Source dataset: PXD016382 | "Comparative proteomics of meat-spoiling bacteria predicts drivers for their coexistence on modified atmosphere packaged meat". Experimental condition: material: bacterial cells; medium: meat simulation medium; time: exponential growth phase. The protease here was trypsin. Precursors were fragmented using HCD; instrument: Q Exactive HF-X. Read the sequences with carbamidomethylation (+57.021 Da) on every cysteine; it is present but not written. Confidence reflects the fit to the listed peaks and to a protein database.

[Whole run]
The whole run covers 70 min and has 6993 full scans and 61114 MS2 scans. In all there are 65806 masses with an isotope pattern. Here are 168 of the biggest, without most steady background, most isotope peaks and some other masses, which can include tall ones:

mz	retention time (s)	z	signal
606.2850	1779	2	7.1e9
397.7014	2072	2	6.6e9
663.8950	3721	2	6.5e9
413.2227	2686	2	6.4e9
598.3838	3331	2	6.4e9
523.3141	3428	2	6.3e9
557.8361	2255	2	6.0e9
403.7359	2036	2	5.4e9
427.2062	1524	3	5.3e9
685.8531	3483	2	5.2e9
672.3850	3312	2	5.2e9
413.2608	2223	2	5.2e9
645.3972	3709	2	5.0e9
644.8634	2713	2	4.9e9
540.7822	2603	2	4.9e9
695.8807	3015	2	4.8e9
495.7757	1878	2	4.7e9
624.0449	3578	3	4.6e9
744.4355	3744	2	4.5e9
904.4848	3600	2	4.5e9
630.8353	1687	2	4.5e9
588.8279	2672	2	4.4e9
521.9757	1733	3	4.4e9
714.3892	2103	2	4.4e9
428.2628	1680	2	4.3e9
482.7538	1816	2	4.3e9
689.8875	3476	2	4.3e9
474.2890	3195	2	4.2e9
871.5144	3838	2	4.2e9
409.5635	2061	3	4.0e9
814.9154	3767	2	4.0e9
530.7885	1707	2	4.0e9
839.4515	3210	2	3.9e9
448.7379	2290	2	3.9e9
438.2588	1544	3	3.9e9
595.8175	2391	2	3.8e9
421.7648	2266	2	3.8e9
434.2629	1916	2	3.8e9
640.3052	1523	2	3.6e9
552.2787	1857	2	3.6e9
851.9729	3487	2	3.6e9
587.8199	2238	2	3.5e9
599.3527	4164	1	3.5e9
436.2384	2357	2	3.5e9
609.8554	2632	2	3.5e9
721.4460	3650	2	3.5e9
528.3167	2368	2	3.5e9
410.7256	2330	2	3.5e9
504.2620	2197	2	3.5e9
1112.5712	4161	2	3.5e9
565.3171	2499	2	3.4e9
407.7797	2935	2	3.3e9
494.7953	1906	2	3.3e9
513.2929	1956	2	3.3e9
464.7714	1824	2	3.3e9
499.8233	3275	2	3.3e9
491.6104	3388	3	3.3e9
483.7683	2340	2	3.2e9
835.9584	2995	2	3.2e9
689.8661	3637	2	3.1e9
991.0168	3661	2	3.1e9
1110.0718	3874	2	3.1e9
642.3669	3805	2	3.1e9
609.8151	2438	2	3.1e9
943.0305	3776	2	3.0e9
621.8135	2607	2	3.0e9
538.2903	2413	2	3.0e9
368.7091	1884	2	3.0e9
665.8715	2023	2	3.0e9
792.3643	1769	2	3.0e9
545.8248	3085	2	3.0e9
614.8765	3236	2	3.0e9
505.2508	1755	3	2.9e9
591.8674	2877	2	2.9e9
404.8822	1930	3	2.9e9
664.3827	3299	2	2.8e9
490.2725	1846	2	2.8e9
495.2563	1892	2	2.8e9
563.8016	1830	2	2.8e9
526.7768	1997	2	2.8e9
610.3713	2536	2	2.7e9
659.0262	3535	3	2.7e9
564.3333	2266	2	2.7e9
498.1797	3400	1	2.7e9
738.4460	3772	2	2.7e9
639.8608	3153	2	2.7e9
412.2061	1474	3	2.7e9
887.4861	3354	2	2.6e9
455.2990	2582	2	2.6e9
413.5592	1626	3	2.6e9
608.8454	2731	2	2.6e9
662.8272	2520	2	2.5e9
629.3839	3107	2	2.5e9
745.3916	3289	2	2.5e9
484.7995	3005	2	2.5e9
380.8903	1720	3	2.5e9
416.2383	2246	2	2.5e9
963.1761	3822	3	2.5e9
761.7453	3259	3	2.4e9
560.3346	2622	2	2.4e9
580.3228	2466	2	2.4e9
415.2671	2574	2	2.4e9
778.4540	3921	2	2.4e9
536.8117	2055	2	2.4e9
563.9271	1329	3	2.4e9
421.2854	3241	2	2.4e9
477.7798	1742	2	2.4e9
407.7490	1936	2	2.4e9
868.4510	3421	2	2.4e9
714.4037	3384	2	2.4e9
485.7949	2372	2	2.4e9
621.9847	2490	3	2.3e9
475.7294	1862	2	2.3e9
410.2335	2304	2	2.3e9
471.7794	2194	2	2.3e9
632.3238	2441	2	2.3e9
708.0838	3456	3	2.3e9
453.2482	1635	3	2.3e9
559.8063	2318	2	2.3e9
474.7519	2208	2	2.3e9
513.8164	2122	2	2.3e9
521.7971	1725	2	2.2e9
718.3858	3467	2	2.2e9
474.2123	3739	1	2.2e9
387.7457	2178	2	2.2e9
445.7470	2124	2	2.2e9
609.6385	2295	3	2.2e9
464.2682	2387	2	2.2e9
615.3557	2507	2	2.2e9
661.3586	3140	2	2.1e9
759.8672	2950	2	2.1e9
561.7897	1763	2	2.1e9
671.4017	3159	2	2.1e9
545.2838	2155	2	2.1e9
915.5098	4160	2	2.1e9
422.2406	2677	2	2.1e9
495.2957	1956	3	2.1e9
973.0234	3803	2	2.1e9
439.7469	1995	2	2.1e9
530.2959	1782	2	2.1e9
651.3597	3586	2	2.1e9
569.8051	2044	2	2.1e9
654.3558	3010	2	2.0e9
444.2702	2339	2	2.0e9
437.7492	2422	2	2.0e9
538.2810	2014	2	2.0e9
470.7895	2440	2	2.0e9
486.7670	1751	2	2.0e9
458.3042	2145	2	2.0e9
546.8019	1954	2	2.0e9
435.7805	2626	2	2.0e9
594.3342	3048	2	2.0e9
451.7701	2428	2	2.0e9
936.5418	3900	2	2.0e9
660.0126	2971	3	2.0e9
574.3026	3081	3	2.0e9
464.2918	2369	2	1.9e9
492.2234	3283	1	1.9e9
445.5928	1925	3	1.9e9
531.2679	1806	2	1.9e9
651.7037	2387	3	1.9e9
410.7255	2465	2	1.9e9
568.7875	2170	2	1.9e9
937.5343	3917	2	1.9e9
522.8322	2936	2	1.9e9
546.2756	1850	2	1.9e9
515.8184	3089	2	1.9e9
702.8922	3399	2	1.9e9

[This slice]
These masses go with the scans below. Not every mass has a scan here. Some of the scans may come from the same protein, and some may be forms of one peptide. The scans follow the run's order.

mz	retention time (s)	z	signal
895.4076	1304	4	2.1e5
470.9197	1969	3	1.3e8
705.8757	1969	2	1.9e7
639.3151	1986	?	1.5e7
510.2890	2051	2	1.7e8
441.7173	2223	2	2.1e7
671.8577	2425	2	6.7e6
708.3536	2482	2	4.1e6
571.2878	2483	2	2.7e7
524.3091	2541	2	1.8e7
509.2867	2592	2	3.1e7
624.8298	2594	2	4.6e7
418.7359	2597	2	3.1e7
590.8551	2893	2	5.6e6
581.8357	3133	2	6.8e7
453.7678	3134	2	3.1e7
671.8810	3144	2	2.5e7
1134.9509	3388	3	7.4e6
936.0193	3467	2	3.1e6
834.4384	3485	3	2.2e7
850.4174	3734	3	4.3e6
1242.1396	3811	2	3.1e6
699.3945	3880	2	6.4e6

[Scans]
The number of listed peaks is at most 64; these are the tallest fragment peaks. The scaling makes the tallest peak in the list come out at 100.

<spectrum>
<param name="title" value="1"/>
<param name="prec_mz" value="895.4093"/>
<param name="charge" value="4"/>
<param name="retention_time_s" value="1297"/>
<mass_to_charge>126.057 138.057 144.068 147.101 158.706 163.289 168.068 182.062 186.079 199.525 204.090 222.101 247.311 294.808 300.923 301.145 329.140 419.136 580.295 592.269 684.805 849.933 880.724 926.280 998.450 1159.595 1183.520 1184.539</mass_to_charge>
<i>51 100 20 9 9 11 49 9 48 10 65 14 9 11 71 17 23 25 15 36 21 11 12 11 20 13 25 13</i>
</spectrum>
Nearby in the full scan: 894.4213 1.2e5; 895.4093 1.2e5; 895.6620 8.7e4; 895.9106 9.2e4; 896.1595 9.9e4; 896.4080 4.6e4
Marked peaks: no assignments
Likeliest peptide: no peptide assigned

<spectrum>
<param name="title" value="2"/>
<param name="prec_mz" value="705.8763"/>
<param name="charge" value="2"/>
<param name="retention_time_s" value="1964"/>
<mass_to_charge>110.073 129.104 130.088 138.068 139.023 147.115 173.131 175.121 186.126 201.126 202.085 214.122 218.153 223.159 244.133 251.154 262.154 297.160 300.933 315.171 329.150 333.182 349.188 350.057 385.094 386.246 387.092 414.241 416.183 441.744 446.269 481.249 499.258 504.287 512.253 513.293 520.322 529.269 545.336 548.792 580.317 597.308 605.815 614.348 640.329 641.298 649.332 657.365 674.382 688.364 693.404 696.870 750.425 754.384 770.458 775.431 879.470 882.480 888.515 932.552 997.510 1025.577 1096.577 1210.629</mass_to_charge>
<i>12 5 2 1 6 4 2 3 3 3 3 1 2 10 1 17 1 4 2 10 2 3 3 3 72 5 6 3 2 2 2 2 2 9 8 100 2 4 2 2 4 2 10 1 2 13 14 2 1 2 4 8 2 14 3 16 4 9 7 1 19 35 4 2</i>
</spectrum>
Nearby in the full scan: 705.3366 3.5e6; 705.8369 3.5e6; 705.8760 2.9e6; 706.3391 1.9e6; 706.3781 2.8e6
Marked peaks: 175.121 y(1); 262.154 y(2); 349.188 y(3); 512.253 y(4); 641.298 y(5); 754.384 y(6); 882.480 y(7); 441.744 y(7)++; 997.510 y(8); 499.258 y(8)++; 1096.577 y(9); 548.792 y(9)++; 1210.629 y(10); 605.815 y(10)++; 649.332 y(11)++; 201.126 b(2); 315.171 b(3); 414.241 b(4); 529.269 b(5); 657.365 b(6); 770.458 b(7); 597.308 y(10)-NH3++; 297.160 b(3)-H2O; 173.131 a(2); 386.246 a(4); 696.870 p-H2O++; 329.150 internal-NVD; 416.183 internal-SNVD
Likeliest peptide: LSNVDKIEYSSR
Est. probability: 0.99
Runners-up: none in contention

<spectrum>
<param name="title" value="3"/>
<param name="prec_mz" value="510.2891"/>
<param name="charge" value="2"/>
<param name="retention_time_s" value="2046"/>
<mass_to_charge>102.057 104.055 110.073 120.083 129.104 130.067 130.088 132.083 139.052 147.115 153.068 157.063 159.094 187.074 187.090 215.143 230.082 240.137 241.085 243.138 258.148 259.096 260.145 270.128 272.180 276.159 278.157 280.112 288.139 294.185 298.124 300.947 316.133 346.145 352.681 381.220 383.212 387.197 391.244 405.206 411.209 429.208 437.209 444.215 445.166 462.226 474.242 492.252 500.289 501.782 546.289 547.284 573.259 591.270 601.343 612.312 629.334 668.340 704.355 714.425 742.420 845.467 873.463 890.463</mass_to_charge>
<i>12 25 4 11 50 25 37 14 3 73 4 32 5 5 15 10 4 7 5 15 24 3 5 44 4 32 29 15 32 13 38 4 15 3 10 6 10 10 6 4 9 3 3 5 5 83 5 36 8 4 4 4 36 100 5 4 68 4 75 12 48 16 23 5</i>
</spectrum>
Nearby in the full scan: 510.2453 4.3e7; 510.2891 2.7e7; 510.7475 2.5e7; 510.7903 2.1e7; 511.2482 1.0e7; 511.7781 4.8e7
Marked peaks: 147.115 y(1); 278.157 y(2); 391.244 y(3); 500.289 b(4); 629.334 b(5); 742.420 b(6); 873.463 b(7); 129.104 y(1)-H2O; 130.088 y(1)-NH3; 260.145 y(2)-H2O; 612.312 b(5)-NH3; 601.343 a(5); 714.425 a(6); 845.467 a(7); 102.057 immonium E; 104.055 immonium M
Likeliest peptide: RTEIEIMK
Est. probability: 0.99
Runners-up: none in contention
Another precursor seems to contribute: EWIEGEEK [z=2] - 276.159 y(2); 316.133 b(2); 405.206 y(3); 462.226 y(4); 591.270 y(5); 704.355 y(6)

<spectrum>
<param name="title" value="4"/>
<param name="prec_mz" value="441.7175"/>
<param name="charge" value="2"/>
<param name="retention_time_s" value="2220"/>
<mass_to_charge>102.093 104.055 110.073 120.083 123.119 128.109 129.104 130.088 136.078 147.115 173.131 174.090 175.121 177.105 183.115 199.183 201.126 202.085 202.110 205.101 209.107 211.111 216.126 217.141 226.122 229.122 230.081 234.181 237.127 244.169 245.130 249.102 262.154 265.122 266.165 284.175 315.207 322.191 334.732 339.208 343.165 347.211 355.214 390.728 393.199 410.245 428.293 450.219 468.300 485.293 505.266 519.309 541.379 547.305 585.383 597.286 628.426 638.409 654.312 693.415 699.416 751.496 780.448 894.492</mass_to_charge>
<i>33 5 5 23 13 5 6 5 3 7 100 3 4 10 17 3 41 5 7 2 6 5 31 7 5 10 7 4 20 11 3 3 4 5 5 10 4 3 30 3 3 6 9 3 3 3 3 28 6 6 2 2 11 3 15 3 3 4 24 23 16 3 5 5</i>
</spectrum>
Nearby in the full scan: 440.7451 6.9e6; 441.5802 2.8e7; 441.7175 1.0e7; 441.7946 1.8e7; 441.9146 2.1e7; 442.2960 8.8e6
Marked peaks: 175.121 y(1); 262.154 y(2); 393.199 y(3); 450.219 y(4); 597.286 y(5); 654.312 y(6); 229.122 b(2); 245.130 y(2)-NH3; 211.111 b(2)-H2O; 201.126 a(2); 104.055 immonium M; 120.083 immonium F
Likeliest peptide: EVGFGMSR
Est. probability: 0.99
Runners-up: none in contention
Another precursor seems to contribute: SLLDNSPQIAHK [z=3] - 147.115 y(1); 284.175 y(2); 355.214 y(3); 468.300 y(4); 693.415 y(6); 780.448 y(7); 894.492 y(8)

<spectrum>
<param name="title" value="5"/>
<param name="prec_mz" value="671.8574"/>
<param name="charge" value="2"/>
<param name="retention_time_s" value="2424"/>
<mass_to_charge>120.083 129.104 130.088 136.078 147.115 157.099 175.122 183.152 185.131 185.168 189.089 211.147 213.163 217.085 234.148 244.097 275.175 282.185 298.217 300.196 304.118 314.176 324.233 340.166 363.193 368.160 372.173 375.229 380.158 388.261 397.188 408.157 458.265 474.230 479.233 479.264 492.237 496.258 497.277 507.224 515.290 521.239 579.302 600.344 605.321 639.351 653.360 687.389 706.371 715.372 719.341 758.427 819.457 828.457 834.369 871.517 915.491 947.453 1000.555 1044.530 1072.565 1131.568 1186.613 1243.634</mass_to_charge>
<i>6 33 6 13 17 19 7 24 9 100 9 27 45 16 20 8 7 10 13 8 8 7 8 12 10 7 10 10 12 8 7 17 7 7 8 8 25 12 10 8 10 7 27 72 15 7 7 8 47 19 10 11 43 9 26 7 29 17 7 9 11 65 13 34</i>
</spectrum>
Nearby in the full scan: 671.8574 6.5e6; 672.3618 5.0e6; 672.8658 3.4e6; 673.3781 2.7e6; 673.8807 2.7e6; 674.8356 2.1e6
Marked peaks: 175.122 y(1); 687.389 y(6); 758.427 y(7); 871.517 y(8); 1000.555 y(9); 244.097 b(2)
Likeliest peptide: ENVELASQISPR
Est. probability: 0.80
Runners-up: none in contention

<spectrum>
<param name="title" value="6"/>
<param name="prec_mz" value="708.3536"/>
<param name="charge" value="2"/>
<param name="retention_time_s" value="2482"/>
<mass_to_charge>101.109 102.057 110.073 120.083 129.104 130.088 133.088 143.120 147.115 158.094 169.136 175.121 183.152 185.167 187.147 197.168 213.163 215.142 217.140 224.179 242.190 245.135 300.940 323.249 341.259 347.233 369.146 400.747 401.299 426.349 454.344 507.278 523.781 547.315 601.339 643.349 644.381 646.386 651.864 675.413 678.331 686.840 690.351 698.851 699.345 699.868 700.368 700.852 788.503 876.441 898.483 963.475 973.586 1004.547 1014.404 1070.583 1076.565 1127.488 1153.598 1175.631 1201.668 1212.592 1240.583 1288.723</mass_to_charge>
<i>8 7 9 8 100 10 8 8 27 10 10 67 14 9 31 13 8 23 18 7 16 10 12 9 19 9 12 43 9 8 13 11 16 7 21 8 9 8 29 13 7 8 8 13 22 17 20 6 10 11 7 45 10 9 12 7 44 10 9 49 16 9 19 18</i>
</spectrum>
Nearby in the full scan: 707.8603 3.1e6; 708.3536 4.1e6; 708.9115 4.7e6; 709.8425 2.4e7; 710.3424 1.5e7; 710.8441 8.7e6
Marked peaks: no assignments
Likeliest peptide: unidentified

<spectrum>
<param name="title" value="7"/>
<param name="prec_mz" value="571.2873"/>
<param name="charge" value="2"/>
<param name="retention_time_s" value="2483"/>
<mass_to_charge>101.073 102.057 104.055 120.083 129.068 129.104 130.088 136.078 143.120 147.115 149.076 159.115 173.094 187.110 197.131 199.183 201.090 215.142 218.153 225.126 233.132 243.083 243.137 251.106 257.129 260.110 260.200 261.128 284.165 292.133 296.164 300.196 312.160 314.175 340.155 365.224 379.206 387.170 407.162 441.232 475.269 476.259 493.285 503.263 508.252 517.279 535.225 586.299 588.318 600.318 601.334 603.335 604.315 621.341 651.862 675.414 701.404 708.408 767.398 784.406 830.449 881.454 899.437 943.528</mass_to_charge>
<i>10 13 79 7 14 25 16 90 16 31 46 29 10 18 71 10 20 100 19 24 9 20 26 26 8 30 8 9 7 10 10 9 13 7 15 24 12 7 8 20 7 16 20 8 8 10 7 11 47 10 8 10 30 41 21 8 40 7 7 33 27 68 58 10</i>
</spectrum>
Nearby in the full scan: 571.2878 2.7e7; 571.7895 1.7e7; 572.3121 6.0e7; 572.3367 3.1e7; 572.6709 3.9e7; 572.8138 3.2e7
Marked peaks: 147.115 y(1); 218.153 y(2); 365.224 y(3); 493.285 y(4); 621.341 y(5); 784.406 y(6); 899.437 y(7); 243.137 b(2); 129.104 y(1)-H2O; 130.088 y(1)-NH3; 475.269 y(4)-H2O; 476.259 y(4)-NH3; 604.315 y(5)-NH3; 225.126 b(2)-H2O; 340.155 b(3)-H2O; 102.057 a(1); 215.142 a(2); 407.162 internal-DYQ; 535.225 internal-DYQQ; 101.073 immonium Q; 120.083 immonium F; 136.078 immonium Y
Likeliest peptide: EIDYQQFAK
Est. probability: 0.99
Runners-up: none in contention

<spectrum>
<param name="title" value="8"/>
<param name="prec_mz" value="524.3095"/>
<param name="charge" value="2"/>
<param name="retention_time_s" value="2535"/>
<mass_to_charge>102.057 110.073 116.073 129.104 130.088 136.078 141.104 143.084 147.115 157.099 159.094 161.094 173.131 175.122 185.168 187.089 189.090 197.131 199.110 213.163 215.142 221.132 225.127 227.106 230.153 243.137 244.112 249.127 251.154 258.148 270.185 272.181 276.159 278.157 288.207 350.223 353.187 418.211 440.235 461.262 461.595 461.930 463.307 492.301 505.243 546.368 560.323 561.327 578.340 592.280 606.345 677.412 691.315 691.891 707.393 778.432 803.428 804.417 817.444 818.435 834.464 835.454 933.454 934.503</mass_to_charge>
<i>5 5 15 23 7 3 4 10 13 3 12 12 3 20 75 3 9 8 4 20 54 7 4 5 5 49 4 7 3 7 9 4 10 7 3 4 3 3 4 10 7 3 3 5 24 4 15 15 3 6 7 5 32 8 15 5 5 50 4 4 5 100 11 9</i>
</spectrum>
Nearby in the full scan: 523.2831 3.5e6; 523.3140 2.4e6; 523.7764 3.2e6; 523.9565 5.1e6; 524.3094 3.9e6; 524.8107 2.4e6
Marked peaks: 175.122 y(1); 288.207 y(2); 492.301 y(4); 606.345 y(5); 707.393 y(6); 778.432 y(7); 835.454 y(8); 213.163 b(2); 270.185 b(3); 817.444 y(8)-H2O; 818.435 y(8)-NH3; 185.168 a(2)
Likeliest peptide: LVGATNGFIR
Est. probability: 0.99
Runners-up: none in contention

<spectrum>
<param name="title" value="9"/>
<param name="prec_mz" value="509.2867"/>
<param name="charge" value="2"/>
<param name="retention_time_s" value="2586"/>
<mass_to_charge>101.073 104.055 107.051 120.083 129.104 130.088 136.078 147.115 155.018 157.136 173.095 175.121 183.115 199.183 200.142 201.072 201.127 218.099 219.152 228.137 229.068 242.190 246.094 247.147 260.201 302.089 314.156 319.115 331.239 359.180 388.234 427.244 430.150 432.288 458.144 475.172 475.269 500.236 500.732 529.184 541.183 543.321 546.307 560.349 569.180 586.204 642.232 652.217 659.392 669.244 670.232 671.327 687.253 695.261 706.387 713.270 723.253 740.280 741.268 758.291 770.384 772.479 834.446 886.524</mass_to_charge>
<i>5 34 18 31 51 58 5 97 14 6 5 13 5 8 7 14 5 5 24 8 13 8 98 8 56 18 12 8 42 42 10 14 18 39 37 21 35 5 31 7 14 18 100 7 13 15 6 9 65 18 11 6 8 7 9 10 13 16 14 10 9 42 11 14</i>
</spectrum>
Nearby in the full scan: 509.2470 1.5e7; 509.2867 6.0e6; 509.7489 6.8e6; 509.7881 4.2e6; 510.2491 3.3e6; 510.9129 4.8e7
Marked peaks: 175.121 y(1); 388.234 y(4); 475.269 y(5); 546.307 y(6); 659.392 y(7); 772.479 y(8); 886.524 y(9); 246.094 b(2); 359.180 b(3); 229.068 b(2)-NH3; 218.099 a(2); 104.055 immonium M
Likeliest peptide: MNLLASGGVR
Est. probability: 0.99
Runners-up: none in contention

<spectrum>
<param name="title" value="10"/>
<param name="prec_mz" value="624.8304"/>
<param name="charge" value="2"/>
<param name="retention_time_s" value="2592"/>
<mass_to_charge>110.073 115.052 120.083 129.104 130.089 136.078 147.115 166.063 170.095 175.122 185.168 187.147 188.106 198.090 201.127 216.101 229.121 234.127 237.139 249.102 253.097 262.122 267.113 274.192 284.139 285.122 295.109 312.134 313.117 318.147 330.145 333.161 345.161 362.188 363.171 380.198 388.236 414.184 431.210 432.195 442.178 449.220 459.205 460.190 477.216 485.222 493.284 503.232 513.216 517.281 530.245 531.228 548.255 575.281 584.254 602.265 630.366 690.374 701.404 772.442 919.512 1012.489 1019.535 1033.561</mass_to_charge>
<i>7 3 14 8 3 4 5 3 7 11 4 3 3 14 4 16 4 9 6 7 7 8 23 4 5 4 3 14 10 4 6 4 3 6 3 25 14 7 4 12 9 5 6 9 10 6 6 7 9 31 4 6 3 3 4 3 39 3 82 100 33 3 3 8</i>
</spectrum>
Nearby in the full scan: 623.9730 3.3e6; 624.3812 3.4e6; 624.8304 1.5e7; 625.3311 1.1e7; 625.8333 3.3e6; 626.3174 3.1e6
Marked peaks: 175.122 y(1); 274.192 y(2); 388.236 y(3); 517.281 y(4); 630.366 y(5); 701.404 y(6); 772.442 y(7); 919.512 y(8); 1033.561 y(9); 115.052 b(2); 216.101 b(3); 330.145 b(4); 477.216 b(5); 548.255 b(6); 198.090 b(3)-H2O; 312.134 b(4)-H2O; 313.117 b(4)-NH3; 459.205 b(5)-H2O; 460.190 b(5)-NH3; 530.245 b(6)-H2O; 531.228 b(6)-NH3; 602.265 b(7)-NH3; 188.106 a(3); 449.220 a(5); 234.127 internal-NF-CO; 262.122 internal-NF; 333.161 internal-NFA; 345.161 internal-TNF-H2O; 363.171 internal-TNF; 120.083 immonium F
Likeliest peptide: GGTNFAAIENVR
Est. probability: 0.99
Runners-up: none in contention

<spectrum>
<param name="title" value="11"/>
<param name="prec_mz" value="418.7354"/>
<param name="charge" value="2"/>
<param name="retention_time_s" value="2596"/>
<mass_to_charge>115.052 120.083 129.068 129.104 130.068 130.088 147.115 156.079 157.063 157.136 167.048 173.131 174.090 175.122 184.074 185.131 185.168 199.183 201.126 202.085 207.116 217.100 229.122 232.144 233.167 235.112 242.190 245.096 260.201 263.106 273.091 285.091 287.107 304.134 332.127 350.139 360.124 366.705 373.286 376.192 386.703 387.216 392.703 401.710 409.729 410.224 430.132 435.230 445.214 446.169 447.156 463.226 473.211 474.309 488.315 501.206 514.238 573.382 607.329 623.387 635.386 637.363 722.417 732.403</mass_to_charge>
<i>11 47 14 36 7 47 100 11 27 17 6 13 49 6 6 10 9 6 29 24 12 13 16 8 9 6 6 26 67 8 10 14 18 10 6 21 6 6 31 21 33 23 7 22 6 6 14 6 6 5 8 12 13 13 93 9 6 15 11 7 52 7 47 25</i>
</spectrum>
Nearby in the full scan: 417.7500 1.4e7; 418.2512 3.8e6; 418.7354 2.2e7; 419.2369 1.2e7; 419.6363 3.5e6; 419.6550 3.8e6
Marked peaks: 147.115 y(1); 260.201 y(2); 373.286 y(3); 488.315 y(4); 635.386 y(5); 722.417 y(6); 202.085 b(2); 129.104 y(1)-H2O; 130.088 y(1)-NH3; 242.190 y(2)-H2O; 184.074 b(2)-H2O; 332.127 b(3)-NH3; 446.169 b(4)-H2O; 447.156 b(4)-NH3; 174.090 a(2); 409.729 p-H2O++; 410.224 p-NH3++; 201.126 internal-DI-CO; 207.116 internal-SF-CO; 217.100 internal-SF-H2O; 229.122 internal-DI; 235.112 internal-SF; 263.106 internal-FD; 350.139 internal-SFD; 376.192 internal-FDI; 463.226 internal-SFDI; 120.083 immonium F
Likeliest peptide: NSFDIIK
Est. probability: 0.99
Runners-up: none in contention

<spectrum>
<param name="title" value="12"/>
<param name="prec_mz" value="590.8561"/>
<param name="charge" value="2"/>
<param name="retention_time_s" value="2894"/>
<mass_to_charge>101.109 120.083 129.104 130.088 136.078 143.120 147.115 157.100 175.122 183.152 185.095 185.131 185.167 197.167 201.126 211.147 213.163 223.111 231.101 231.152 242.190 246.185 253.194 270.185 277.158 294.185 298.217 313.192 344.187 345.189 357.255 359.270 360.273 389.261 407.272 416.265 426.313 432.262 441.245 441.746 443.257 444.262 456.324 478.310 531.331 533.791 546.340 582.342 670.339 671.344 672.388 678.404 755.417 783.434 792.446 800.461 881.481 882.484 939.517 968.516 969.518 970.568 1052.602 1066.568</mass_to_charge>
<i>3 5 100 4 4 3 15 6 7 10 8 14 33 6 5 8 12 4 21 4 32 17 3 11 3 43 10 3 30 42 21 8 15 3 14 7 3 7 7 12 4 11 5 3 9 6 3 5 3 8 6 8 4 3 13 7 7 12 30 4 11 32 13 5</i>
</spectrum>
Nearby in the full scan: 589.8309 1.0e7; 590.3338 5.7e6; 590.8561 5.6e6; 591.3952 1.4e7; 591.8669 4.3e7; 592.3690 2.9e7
Marked peaks: 175.122 y(1); 432.262 y(4); 531.331 y(5); 678.404 y(6); 792.446 y(7); 939.517 y(8); 1052.602 y(9); 242.190 b(2); 389.261 b(3); 101.109 a(1); 582.342 p-NH3++; 120.083 immonium F
Likeliest peptide: KLFNFVSAVR
Est. probability: 0.99
Runners-up: none in contention

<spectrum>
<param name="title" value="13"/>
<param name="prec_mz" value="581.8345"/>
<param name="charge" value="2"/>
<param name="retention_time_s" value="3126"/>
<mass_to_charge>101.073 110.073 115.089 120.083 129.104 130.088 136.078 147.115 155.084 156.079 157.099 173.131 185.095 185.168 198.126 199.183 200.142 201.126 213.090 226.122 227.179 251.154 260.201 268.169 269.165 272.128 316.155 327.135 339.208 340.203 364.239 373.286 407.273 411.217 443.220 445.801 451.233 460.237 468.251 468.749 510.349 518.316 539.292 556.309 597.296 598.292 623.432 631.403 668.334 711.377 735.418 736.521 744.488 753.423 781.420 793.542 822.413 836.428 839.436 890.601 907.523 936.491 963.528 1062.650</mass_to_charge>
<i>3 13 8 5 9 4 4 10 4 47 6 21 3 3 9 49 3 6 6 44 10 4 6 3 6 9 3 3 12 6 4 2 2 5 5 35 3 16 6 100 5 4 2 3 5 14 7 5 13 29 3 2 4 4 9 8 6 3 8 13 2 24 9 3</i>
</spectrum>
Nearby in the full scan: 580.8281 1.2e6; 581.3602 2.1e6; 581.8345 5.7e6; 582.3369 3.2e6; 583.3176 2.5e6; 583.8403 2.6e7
Marked peaks: 156.079 y(1); 269.165 y(2); 340.203 y(3); 598.292 y(5); 711.377 y(6); 839.436 y(7); 936.491 y(8); 468.749 y(8)++; 227.179 b(2); 251.154 y(2)-H2O; 451.233 y(4)-H2O; 822.413 y(7)-NH3; 411.217 y(7)-H2O++; 460.237 y(8)-NH3++; 199.183 a(2); 198.126 internal-PQ-CO; 226.122 internal-PQ; 339.208 internal-IPQ; 443.220 internal-IEEA; 468.251 internal-PQIE; 597.296 internal-PQIEE; 668.334 internal-PQIEEA; 101.073 immonium Q; 110.073 immonium H
Likeliest peptide: LIPQIEEALH
Est. probability: 0.98
Runners-up: none in contention

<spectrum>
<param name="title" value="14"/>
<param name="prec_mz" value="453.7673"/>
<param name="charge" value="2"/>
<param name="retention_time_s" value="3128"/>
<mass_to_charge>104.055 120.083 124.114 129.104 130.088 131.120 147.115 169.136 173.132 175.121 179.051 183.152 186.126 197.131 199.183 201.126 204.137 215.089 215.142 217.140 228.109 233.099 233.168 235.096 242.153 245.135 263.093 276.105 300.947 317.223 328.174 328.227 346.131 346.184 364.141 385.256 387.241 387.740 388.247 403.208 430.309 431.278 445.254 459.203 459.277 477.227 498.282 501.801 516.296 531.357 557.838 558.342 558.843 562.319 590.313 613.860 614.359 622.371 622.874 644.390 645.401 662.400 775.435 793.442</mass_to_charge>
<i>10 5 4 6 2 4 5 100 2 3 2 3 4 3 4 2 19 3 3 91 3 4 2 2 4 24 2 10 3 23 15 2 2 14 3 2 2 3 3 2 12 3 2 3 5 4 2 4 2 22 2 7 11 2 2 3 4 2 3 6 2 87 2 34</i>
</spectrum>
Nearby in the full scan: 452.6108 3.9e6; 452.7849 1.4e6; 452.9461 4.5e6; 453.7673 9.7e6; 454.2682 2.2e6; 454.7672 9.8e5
Marked peaks: 147.115 y(1); 204.137 y(2); 317.223 y(3); 430.309 y(4); 531.357 y(5); 662.400 y(6); 793.442 y(7); 245.135 b(2); 477.227 b(4); 590.313 b(5); 129.104 y(1)-H2O; 130.088 y(1)-NH3; 186.126 y(2)-H2O; 644.390 y(6)-H2O; 775.435 y(7)-H2O; 217.140 a(2); 562.319 a(5); 445.254 p-NH3++; 197.131 internal-TL-H2O; 215.089 internal-MT-H2O; 215.142 internal-TL; 233.099 internal-MT; 235.096 internal-MM-CO; 263.093 internal-MM; 328.174 internal-MTL-H2O; 328.227 internal-TLL; 346.131 internal-MMT-H2O; 346.184 internal-MTL; 364.141 internal-MMT; 104.055 immonium M
Likeliest peptide: LMMTLLGK
Est. probability: 0.99
Runners-up: none in contention

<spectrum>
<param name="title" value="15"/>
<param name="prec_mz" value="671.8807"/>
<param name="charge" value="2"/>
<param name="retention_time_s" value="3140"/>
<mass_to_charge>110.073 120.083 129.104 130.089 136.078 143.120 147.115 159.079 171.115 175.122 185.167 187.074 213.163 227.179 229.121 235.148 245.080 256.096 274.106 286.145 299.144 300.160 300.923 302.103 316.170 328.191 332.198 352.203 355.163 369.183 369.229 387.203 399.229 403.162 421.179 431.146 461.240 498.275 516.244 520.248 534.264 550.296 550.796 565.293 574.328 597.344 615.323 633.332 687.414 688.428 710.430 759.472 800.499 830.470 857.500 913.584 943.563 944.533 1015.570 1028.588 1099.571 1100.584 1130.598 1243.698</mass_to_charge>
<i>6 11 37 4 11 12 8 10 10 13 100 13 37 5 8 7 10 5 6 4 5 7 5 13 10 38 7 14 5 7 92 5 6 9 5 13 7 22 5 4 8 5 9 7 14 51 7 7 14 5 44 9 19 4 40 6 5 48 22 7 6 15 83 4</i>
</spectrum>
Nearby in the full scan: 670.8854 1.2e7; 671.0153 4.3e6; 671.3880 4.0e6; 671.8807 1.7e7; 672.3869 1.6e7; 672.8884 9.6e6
Marked peaks: 175.122 y(1); 369.229 y(3); 498.275 y(4); 597.344 y(5); 710.430 y(6); 857.500 y(7); 944.533 y(8); 1015.570 y(9); 1130.598 y(10); 213.163 b(2); 328.191 b(3); 399.229 b(4); 633.332 b(6); 352.203 y(3)-NH3; 615.323 b(6)-H2O; 185.167 a(2); 159.079 internal-AS; 187.074 internal-DA; 229.121 internal-ID; 256.096 internal-DAS-H2O; 274.106 internal-DAS; 300.160 internal-IDA; 421.179 internal-DASF; 120.083 immonium F
Likeliest peptide: VIDASFIVEPPR
Est. probability: 0.99
Runners-up: none in contention

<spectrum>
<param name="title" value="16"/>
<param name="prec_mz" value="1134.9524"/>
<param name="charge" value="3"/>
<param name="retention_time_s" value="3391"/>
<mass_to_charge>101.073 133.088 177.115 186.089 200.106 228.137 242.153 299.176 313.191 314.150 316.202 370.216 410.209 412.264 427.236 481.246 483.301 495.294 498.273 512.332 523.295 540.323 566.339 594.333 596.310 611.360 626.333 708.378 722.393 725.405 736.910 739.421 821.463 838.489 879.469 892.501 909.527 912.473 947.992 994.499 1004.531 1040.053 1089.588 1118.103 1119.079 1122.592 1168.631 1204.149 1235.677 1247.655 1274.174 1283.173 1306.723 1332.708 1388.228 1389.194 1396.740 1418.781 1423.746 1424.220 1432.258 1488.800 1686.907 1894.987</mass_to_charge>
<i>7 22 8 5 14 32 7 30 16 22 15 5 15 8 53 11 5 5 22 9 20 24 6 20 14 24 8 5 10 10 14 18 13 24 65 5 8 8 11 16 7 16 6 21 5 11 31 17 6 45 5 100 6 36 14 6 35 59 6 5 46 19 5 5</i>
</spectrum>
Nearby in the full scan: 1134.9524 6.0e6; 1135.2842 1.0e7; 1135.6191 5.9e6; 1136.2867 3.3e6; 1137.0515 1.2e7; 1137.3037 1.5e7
Marked peaks: no assignments
Likeliest peptide: no confident match

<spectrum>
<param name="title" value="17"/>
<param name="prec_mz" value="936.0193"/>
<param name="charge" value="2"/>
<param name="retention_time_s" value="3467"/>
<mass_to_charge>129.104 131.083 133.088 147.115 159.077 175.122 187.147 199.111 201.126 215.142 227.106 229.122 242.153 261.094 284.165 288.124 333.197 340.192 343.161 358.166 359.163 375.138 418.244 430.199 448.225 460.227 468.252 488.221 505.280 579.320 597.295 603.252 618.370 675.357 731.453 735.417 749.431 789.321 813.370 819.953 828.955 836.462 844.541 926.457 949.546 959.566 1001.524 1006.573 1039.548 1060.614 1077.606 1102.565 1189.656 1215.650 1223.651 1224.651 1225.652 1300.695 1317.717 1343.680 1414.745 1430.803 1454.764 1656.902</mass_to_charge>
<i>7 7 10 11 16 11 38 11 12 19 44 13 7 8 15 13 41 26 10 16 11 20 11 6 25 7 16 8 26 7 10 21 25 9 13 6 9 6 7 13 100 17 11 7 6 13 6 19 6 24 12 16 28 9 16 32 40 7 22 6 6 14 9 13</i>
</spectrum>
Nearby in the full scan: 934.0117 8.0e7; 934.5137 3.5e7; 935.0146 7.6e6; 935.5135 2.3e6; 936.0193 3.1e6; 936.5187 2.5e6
Marked peaks: 175.122 y(1); 418.244 y(4); 505.280 y(5); 618.370 y(6); 731.453 y(7); 844.541 y(8); 959.566 y(9); 1060.614 y(10); 1189.656 y(11); 1317.717 y(12); 1430.803 y(13); 1656.902 y(15); 828.955 y(15)++; 215.142 b(2); 1300.695 y(12)-NH3; 819.953 y(15)-H2O++; 187.147 a(2); 340.192 internal-LPE; 359.163 internal-QET; 468.252 internal-PELQ; 597.295 internal-PELQE
Likeliest peptide: TLPELQETDLIISGSVR
Est. probability: 0.60
Runners-up: TIPELQETDLIISGSVR (confidence 0.35)
Leucine and isoleucine cannot be told apart here.

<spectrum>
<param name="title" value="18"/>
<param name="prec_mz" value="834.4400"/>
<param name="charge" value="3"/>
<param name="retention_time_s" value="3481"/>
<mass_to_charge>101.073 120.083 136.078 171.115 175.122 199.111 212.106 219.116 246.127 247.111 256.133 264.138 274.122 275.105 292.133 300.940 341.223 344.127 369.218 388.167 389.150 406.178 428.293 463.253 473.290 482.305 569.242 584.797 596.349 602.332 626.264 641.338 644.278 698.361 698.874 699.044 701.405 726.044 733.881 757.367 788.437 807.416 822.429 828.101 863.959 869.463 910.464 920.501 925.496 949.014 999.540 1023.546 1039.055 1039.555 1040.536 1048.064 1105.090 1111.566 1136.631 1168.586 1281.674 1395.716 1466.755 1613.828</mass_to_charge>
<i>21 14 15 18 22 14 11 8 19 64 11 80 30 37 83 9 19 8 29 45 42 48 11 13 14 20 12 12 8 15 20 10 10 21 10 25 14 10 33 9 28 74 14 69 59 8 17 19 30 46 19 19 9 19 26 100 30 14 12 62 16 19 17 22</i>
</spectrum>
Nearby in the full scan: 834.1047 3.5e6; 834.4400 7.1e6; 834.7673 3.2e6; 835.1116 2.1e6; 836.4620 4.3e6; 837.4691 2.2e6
Marked peaks: 175.122 y(1); 473.290 y(4); 602.332 y(5); 701.405 y(6); 788.437 y(7); 925.496 y(8); 463.253 y(8)++; 1040.536 y(9); 1111.566 y(10); 1168.586 y(11); 584.797 y(11)++; 1281.674 y(12); 641.338 y(12)++; 1395.716 y(13); 698.361 y(13)++; 1466.755 y(14); 733.881 y(14)++; 1613.828 y(15); 807.416 y(15)++; 863.959 y(16)++; 920.501 y(17)++; 949.014 y(18)++; 999.540 y(19)++; 1048.064 y(20)++; 699.044 y(20)+++; 1105.090 y(21)++; 292.133 b(2); 406.178 b(3); 1039.055 y(20)-H2O++; 1039.555 y(20)-NH3++; 274.122 b(2)-H2O; 275.105 b(2)-NH3; 388.167 b(3)-H2O; 389.150 b(3)-NH3; 644.278 b(6)-NH3; 757.367 b(7)-NH3; 869.463 b(8)-H2O; 101.073 a(1); 264.138 a(2); 828.101 p-H2O+++; 171.115 internal-GL; 199.111 internal-PT; 212.106 internal-NP; 219.116 internal-FA; 256.133 internal-PTG; 369.218 internal-PTGL; 482.305 internal-PTGLI; 120.083 immonium F; 136.078 immonium Y
Likeliest peptide: QYNPTGLIFANLGADHSVENALR as its M+1 isotope
Est. probability: 0.99
Runners-up: none in contention

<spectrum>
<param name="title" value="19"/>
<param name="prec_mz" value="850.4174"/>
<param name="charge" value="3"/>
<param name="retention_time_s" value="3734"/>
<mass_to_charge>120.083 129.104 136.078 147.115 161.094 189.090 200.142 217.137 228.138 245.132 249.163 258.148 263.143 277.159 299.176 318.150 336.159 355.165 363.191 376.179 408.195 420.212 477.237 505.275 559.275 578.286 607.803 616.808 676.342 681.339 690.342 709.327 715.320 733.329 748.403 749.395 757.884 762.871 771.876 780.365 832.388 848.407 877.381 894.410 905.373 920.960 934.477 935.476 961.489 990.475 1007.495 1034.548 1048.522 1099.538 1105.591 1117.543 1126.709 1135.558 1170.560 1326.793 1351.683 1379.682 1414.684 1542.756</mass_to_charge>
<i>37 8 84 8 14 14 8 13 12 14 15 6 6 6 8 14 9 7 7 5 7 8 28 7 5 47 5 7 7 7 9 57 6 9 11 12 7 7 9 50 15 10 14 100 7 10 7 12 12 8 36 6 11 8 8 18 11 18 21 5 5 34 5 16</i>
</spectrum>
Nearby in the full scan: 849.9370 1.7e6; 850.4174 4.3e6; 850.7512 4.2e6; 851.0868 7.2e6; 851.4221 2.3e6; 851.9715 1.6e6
Marked peaks: 147.115 y(1); 363.191 y(3); 420.212 y(4); 477.237 y(5); 578.286 y(6); 709.327 y(7); 355.165 y(7)++; 780.365 y(8); 894.410 y(9); 1007.495 y(10); 1170.560 y(11); 1414.684 y(13); 189.090 b(2); 336.159 b(3); 848.407 b(7); 961.489 b(8); 1048.522 b(9); 1135.558 b(10); 616.808 b(11)++; 1379.682 b(12); 690.342 b(12)++; 1542.756 b(13); 771.876 b(13)++; 920.960 b(16)++; 129.104 y(1)-H2O; 258.148 y(2)-H2O; 877.381 y(9)-NH3; 990.475 y(10)-NH3; 318.150 b(3)-H2O; 1117.543 b(10)-H2O; 559.275 b(10)-H2O++; 607.803 b(11)-H2O++; 681.339 b(12)-H2O++; 762.871 b(13)-H2O++; 161.094 a(2); 1351.683 a(12); 200.142 internal-IN-CO; 217.137 internal-PF-CO; 228.138 internal-IN; 245.132 internal-PF; 249.163 internal-YI-CO; 277.159 internal-YI; 299.176 internal-INA; 408.195 internal-PFY; 120.083 immonium F; 136.078 immonium Y
Likeliest peptide: TSFLDFHLSSPFYINAMTGGSEK
Est. probability: 0.99
Runners-up: none in contention

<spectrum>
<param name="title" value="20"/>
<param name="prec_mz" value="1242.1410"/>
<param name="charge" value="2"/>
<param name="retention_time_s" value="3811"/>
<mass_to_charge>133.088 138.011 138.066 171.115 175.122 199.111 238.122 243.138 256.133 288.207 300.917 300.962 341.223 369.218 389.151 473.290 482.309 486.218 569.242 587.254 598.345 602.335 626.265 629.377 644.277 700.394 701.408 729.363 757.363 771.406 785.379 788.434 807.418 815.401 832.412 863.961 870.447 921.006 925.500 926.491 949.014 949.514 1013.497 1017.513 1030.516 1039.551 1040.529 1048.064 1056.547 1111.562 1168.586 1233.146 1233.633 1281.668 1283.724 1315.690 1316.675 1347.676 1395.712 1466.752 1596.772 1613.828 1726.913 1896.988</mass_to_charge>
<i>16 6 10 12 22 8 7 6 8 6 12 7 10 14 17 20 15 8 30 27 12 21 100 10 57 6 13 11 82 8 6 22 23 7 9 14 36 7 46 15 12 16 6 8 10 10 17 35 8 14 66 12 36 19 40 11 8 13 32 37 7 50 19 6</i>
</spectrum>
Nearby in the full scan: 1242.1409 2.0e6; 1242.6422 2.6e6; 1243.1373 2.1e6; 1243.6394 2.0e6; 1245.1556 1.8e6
Marked peaks: 175.122 y(1); 288.207 y(2); 473.290 y(4); 602.335 y(5); 701.408 y(6); 788.434 y(7); 925.500 y(8); 1040.529 y(9); 1111.562 y(10); 1168.586 y(11); 1281.668 y(12); 1395.712 y(13); 1466.752 y(14); 1613.828 y(15); 807.418 y(15)++; 1726.913 y(16); 863.961 y(16)++; 949.014 y(18)++; 1048.064 y(20)++; 389.151 b(3); 587.254 b(5); 644.277 b(6); 757.363 b(7); 870.447 b(8); 1017.513 b(9); 1315.690 b(12); 771.406 y(7)-NH3; 1039.551 y(20)-NH3++; 569.242 b(5)-H2O; 626.265 b(6)-H2O; 729.363 a(7); 1233.633 p-NH3++; 171.115 internal-GL; 199.111 internal-PT; 238.122 internal-PTG-H2O; 256.133 internal-PTG; 369.218 internal-PTGL; 629.377 internal-PTGLIF; 949.514 y(18)++ isotope
Likeliest peptide: (-17.03)-QYNPTGLIFANLGADHSVENALR
Est. probability: 0.99
Runners-up: none in contention

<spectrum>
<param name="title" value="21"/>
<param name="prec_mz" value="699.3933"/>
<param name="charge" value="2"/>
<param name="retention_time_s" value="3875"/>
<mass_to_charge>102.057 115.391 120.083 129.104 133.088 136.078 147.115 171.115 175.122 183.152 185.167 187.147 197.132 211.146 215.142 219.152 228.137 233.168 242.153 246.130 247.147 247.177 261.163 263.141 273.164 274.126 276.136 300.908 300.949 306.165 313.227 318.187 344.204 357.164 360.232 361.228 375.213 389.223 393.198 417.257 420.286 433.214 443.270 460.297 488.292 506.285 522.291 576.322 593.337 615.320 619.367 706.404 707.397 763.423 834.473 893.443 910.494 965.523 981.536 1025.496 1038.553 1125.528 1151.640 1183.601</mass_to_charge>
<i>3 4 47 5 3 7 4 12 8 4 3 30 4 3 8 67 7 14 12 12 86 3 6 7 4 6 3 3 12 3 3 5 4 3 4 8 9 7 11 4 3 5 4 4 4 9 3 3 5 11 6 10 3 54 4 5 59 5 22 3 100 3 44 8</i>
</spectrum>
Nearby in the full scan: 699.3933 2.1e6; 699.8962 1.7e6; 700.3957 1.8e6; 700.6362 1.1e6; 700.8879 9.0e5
Marked peaks: 175.122 y(1); 306.165 y(2); 393.198 y(3); 506.285 y(4); 619.367 y(5); 706.404 y(6); 763.423 y(7); 910.494 y(8); 981.536 y(9); 1038.553 y(10); 1151.640 y(11); 576.322 y(11)++; 247.147 b(2); 360.232 b(3); 417.257 b(4); 488.292 b(5); 219.152 a(2); 460.297 a(5); 171.115 internal-IG; 233.168 internal-FI-CO; 242.153 internal-IGA; 261.163 internal-FI; 276.136 internal-GAF; 318.187 internal-FIG; 389.223 internal-FIGA; 120.083 immonium F
Likeliest peptide: VFIGAFGSLLSMR
Est. probability: 0.99
Runners-up: none in contention

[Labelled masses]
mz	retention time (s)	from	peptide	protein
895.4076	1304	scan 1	no label	-
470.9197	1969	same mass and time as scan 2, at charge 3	LSNVDKIEYSSR	Cell division protein FtsX (A0A5F0MY83)
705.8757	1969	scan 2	LSNVDKIEYSSR	Cell division protein FtsX (A0A5F0MY83)
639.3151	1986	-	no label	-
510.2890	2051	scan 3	RTEIEIMK	Cell division protein FtsX (A0A5F0MY83)
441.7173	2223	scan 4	EVGFGMSR	fni
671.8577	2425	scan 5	ENVELASQISPR (uncertain)	ABC transporter ATP-binding protein (A0AAW8R8Q8), if the peptide is right
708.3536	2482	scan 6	no label	-
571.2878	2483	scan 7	EIDYQQFAK	fni
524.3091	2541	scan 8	LVGATNGFIR	Cell division protein FtsX (A0A5F0MY83)
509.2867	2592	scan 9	MNLLASGGVR	fni
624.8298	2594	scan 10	GGTNFAAIENVR	fni
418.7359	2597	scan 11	NSFDIIK	fni
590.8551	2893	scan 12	KLFNFVSAVR	Cell division protein FtsX (A0A5F0MY83)
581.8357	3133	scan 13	LIPQIEEALH	Enoyl-CoA hydratase (A0A2R7ZZ70)
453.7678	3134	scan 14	LMMTLLGK	fni
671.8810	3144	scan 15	VIDASFIVEPPR	Enoyl-CoA hydratase (A0A2R7ZZ70)
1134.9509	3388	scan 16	no label	-
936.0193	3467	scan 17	TLPELQETDLIISGSVR (I or L uncertain)	fni
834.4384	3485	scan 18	QYNPTGLIFANLGADHSVENALR as its M+1 isotope	fni
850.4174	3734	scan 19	TSFLDFHLSSPFYINAMTGGSEK	fni
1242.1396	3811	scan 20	(-17.03)-QYNPTGLIFANLGADHSVENALR	fni
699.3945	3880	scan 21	VFIGAFGSLLSMR	Cell division protein FtsX (A0A5F0MY83)

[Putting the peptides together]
- Scans 2, 3, 8, 12 and 21: 5 peptides of Cell division protein FtsX (CKN69_00345, A0A5F0MY83). These scans cover residues 84-95, 159-168, 198-215 and 278-290 of its 295 residues.
- Scans 4, 7, 9, 10, 11, 14, 17, 18, 19 and 20: 9 peptides of Isopentenyl-diphosphate delta-isomerase (fni, A0A5F0MF57). These scans cover residues 48-70, 112-134, 185-192, 212-223, 253-269, 309-316, 318-334 and 341-349 of its 351 residues.
- Scans 13 and 15: 2 peptides of Enoyl-CoA hydratase (CKN69_08345, A0A2R7ZZ70). These scans cover residues 132-153 of its 153 residues.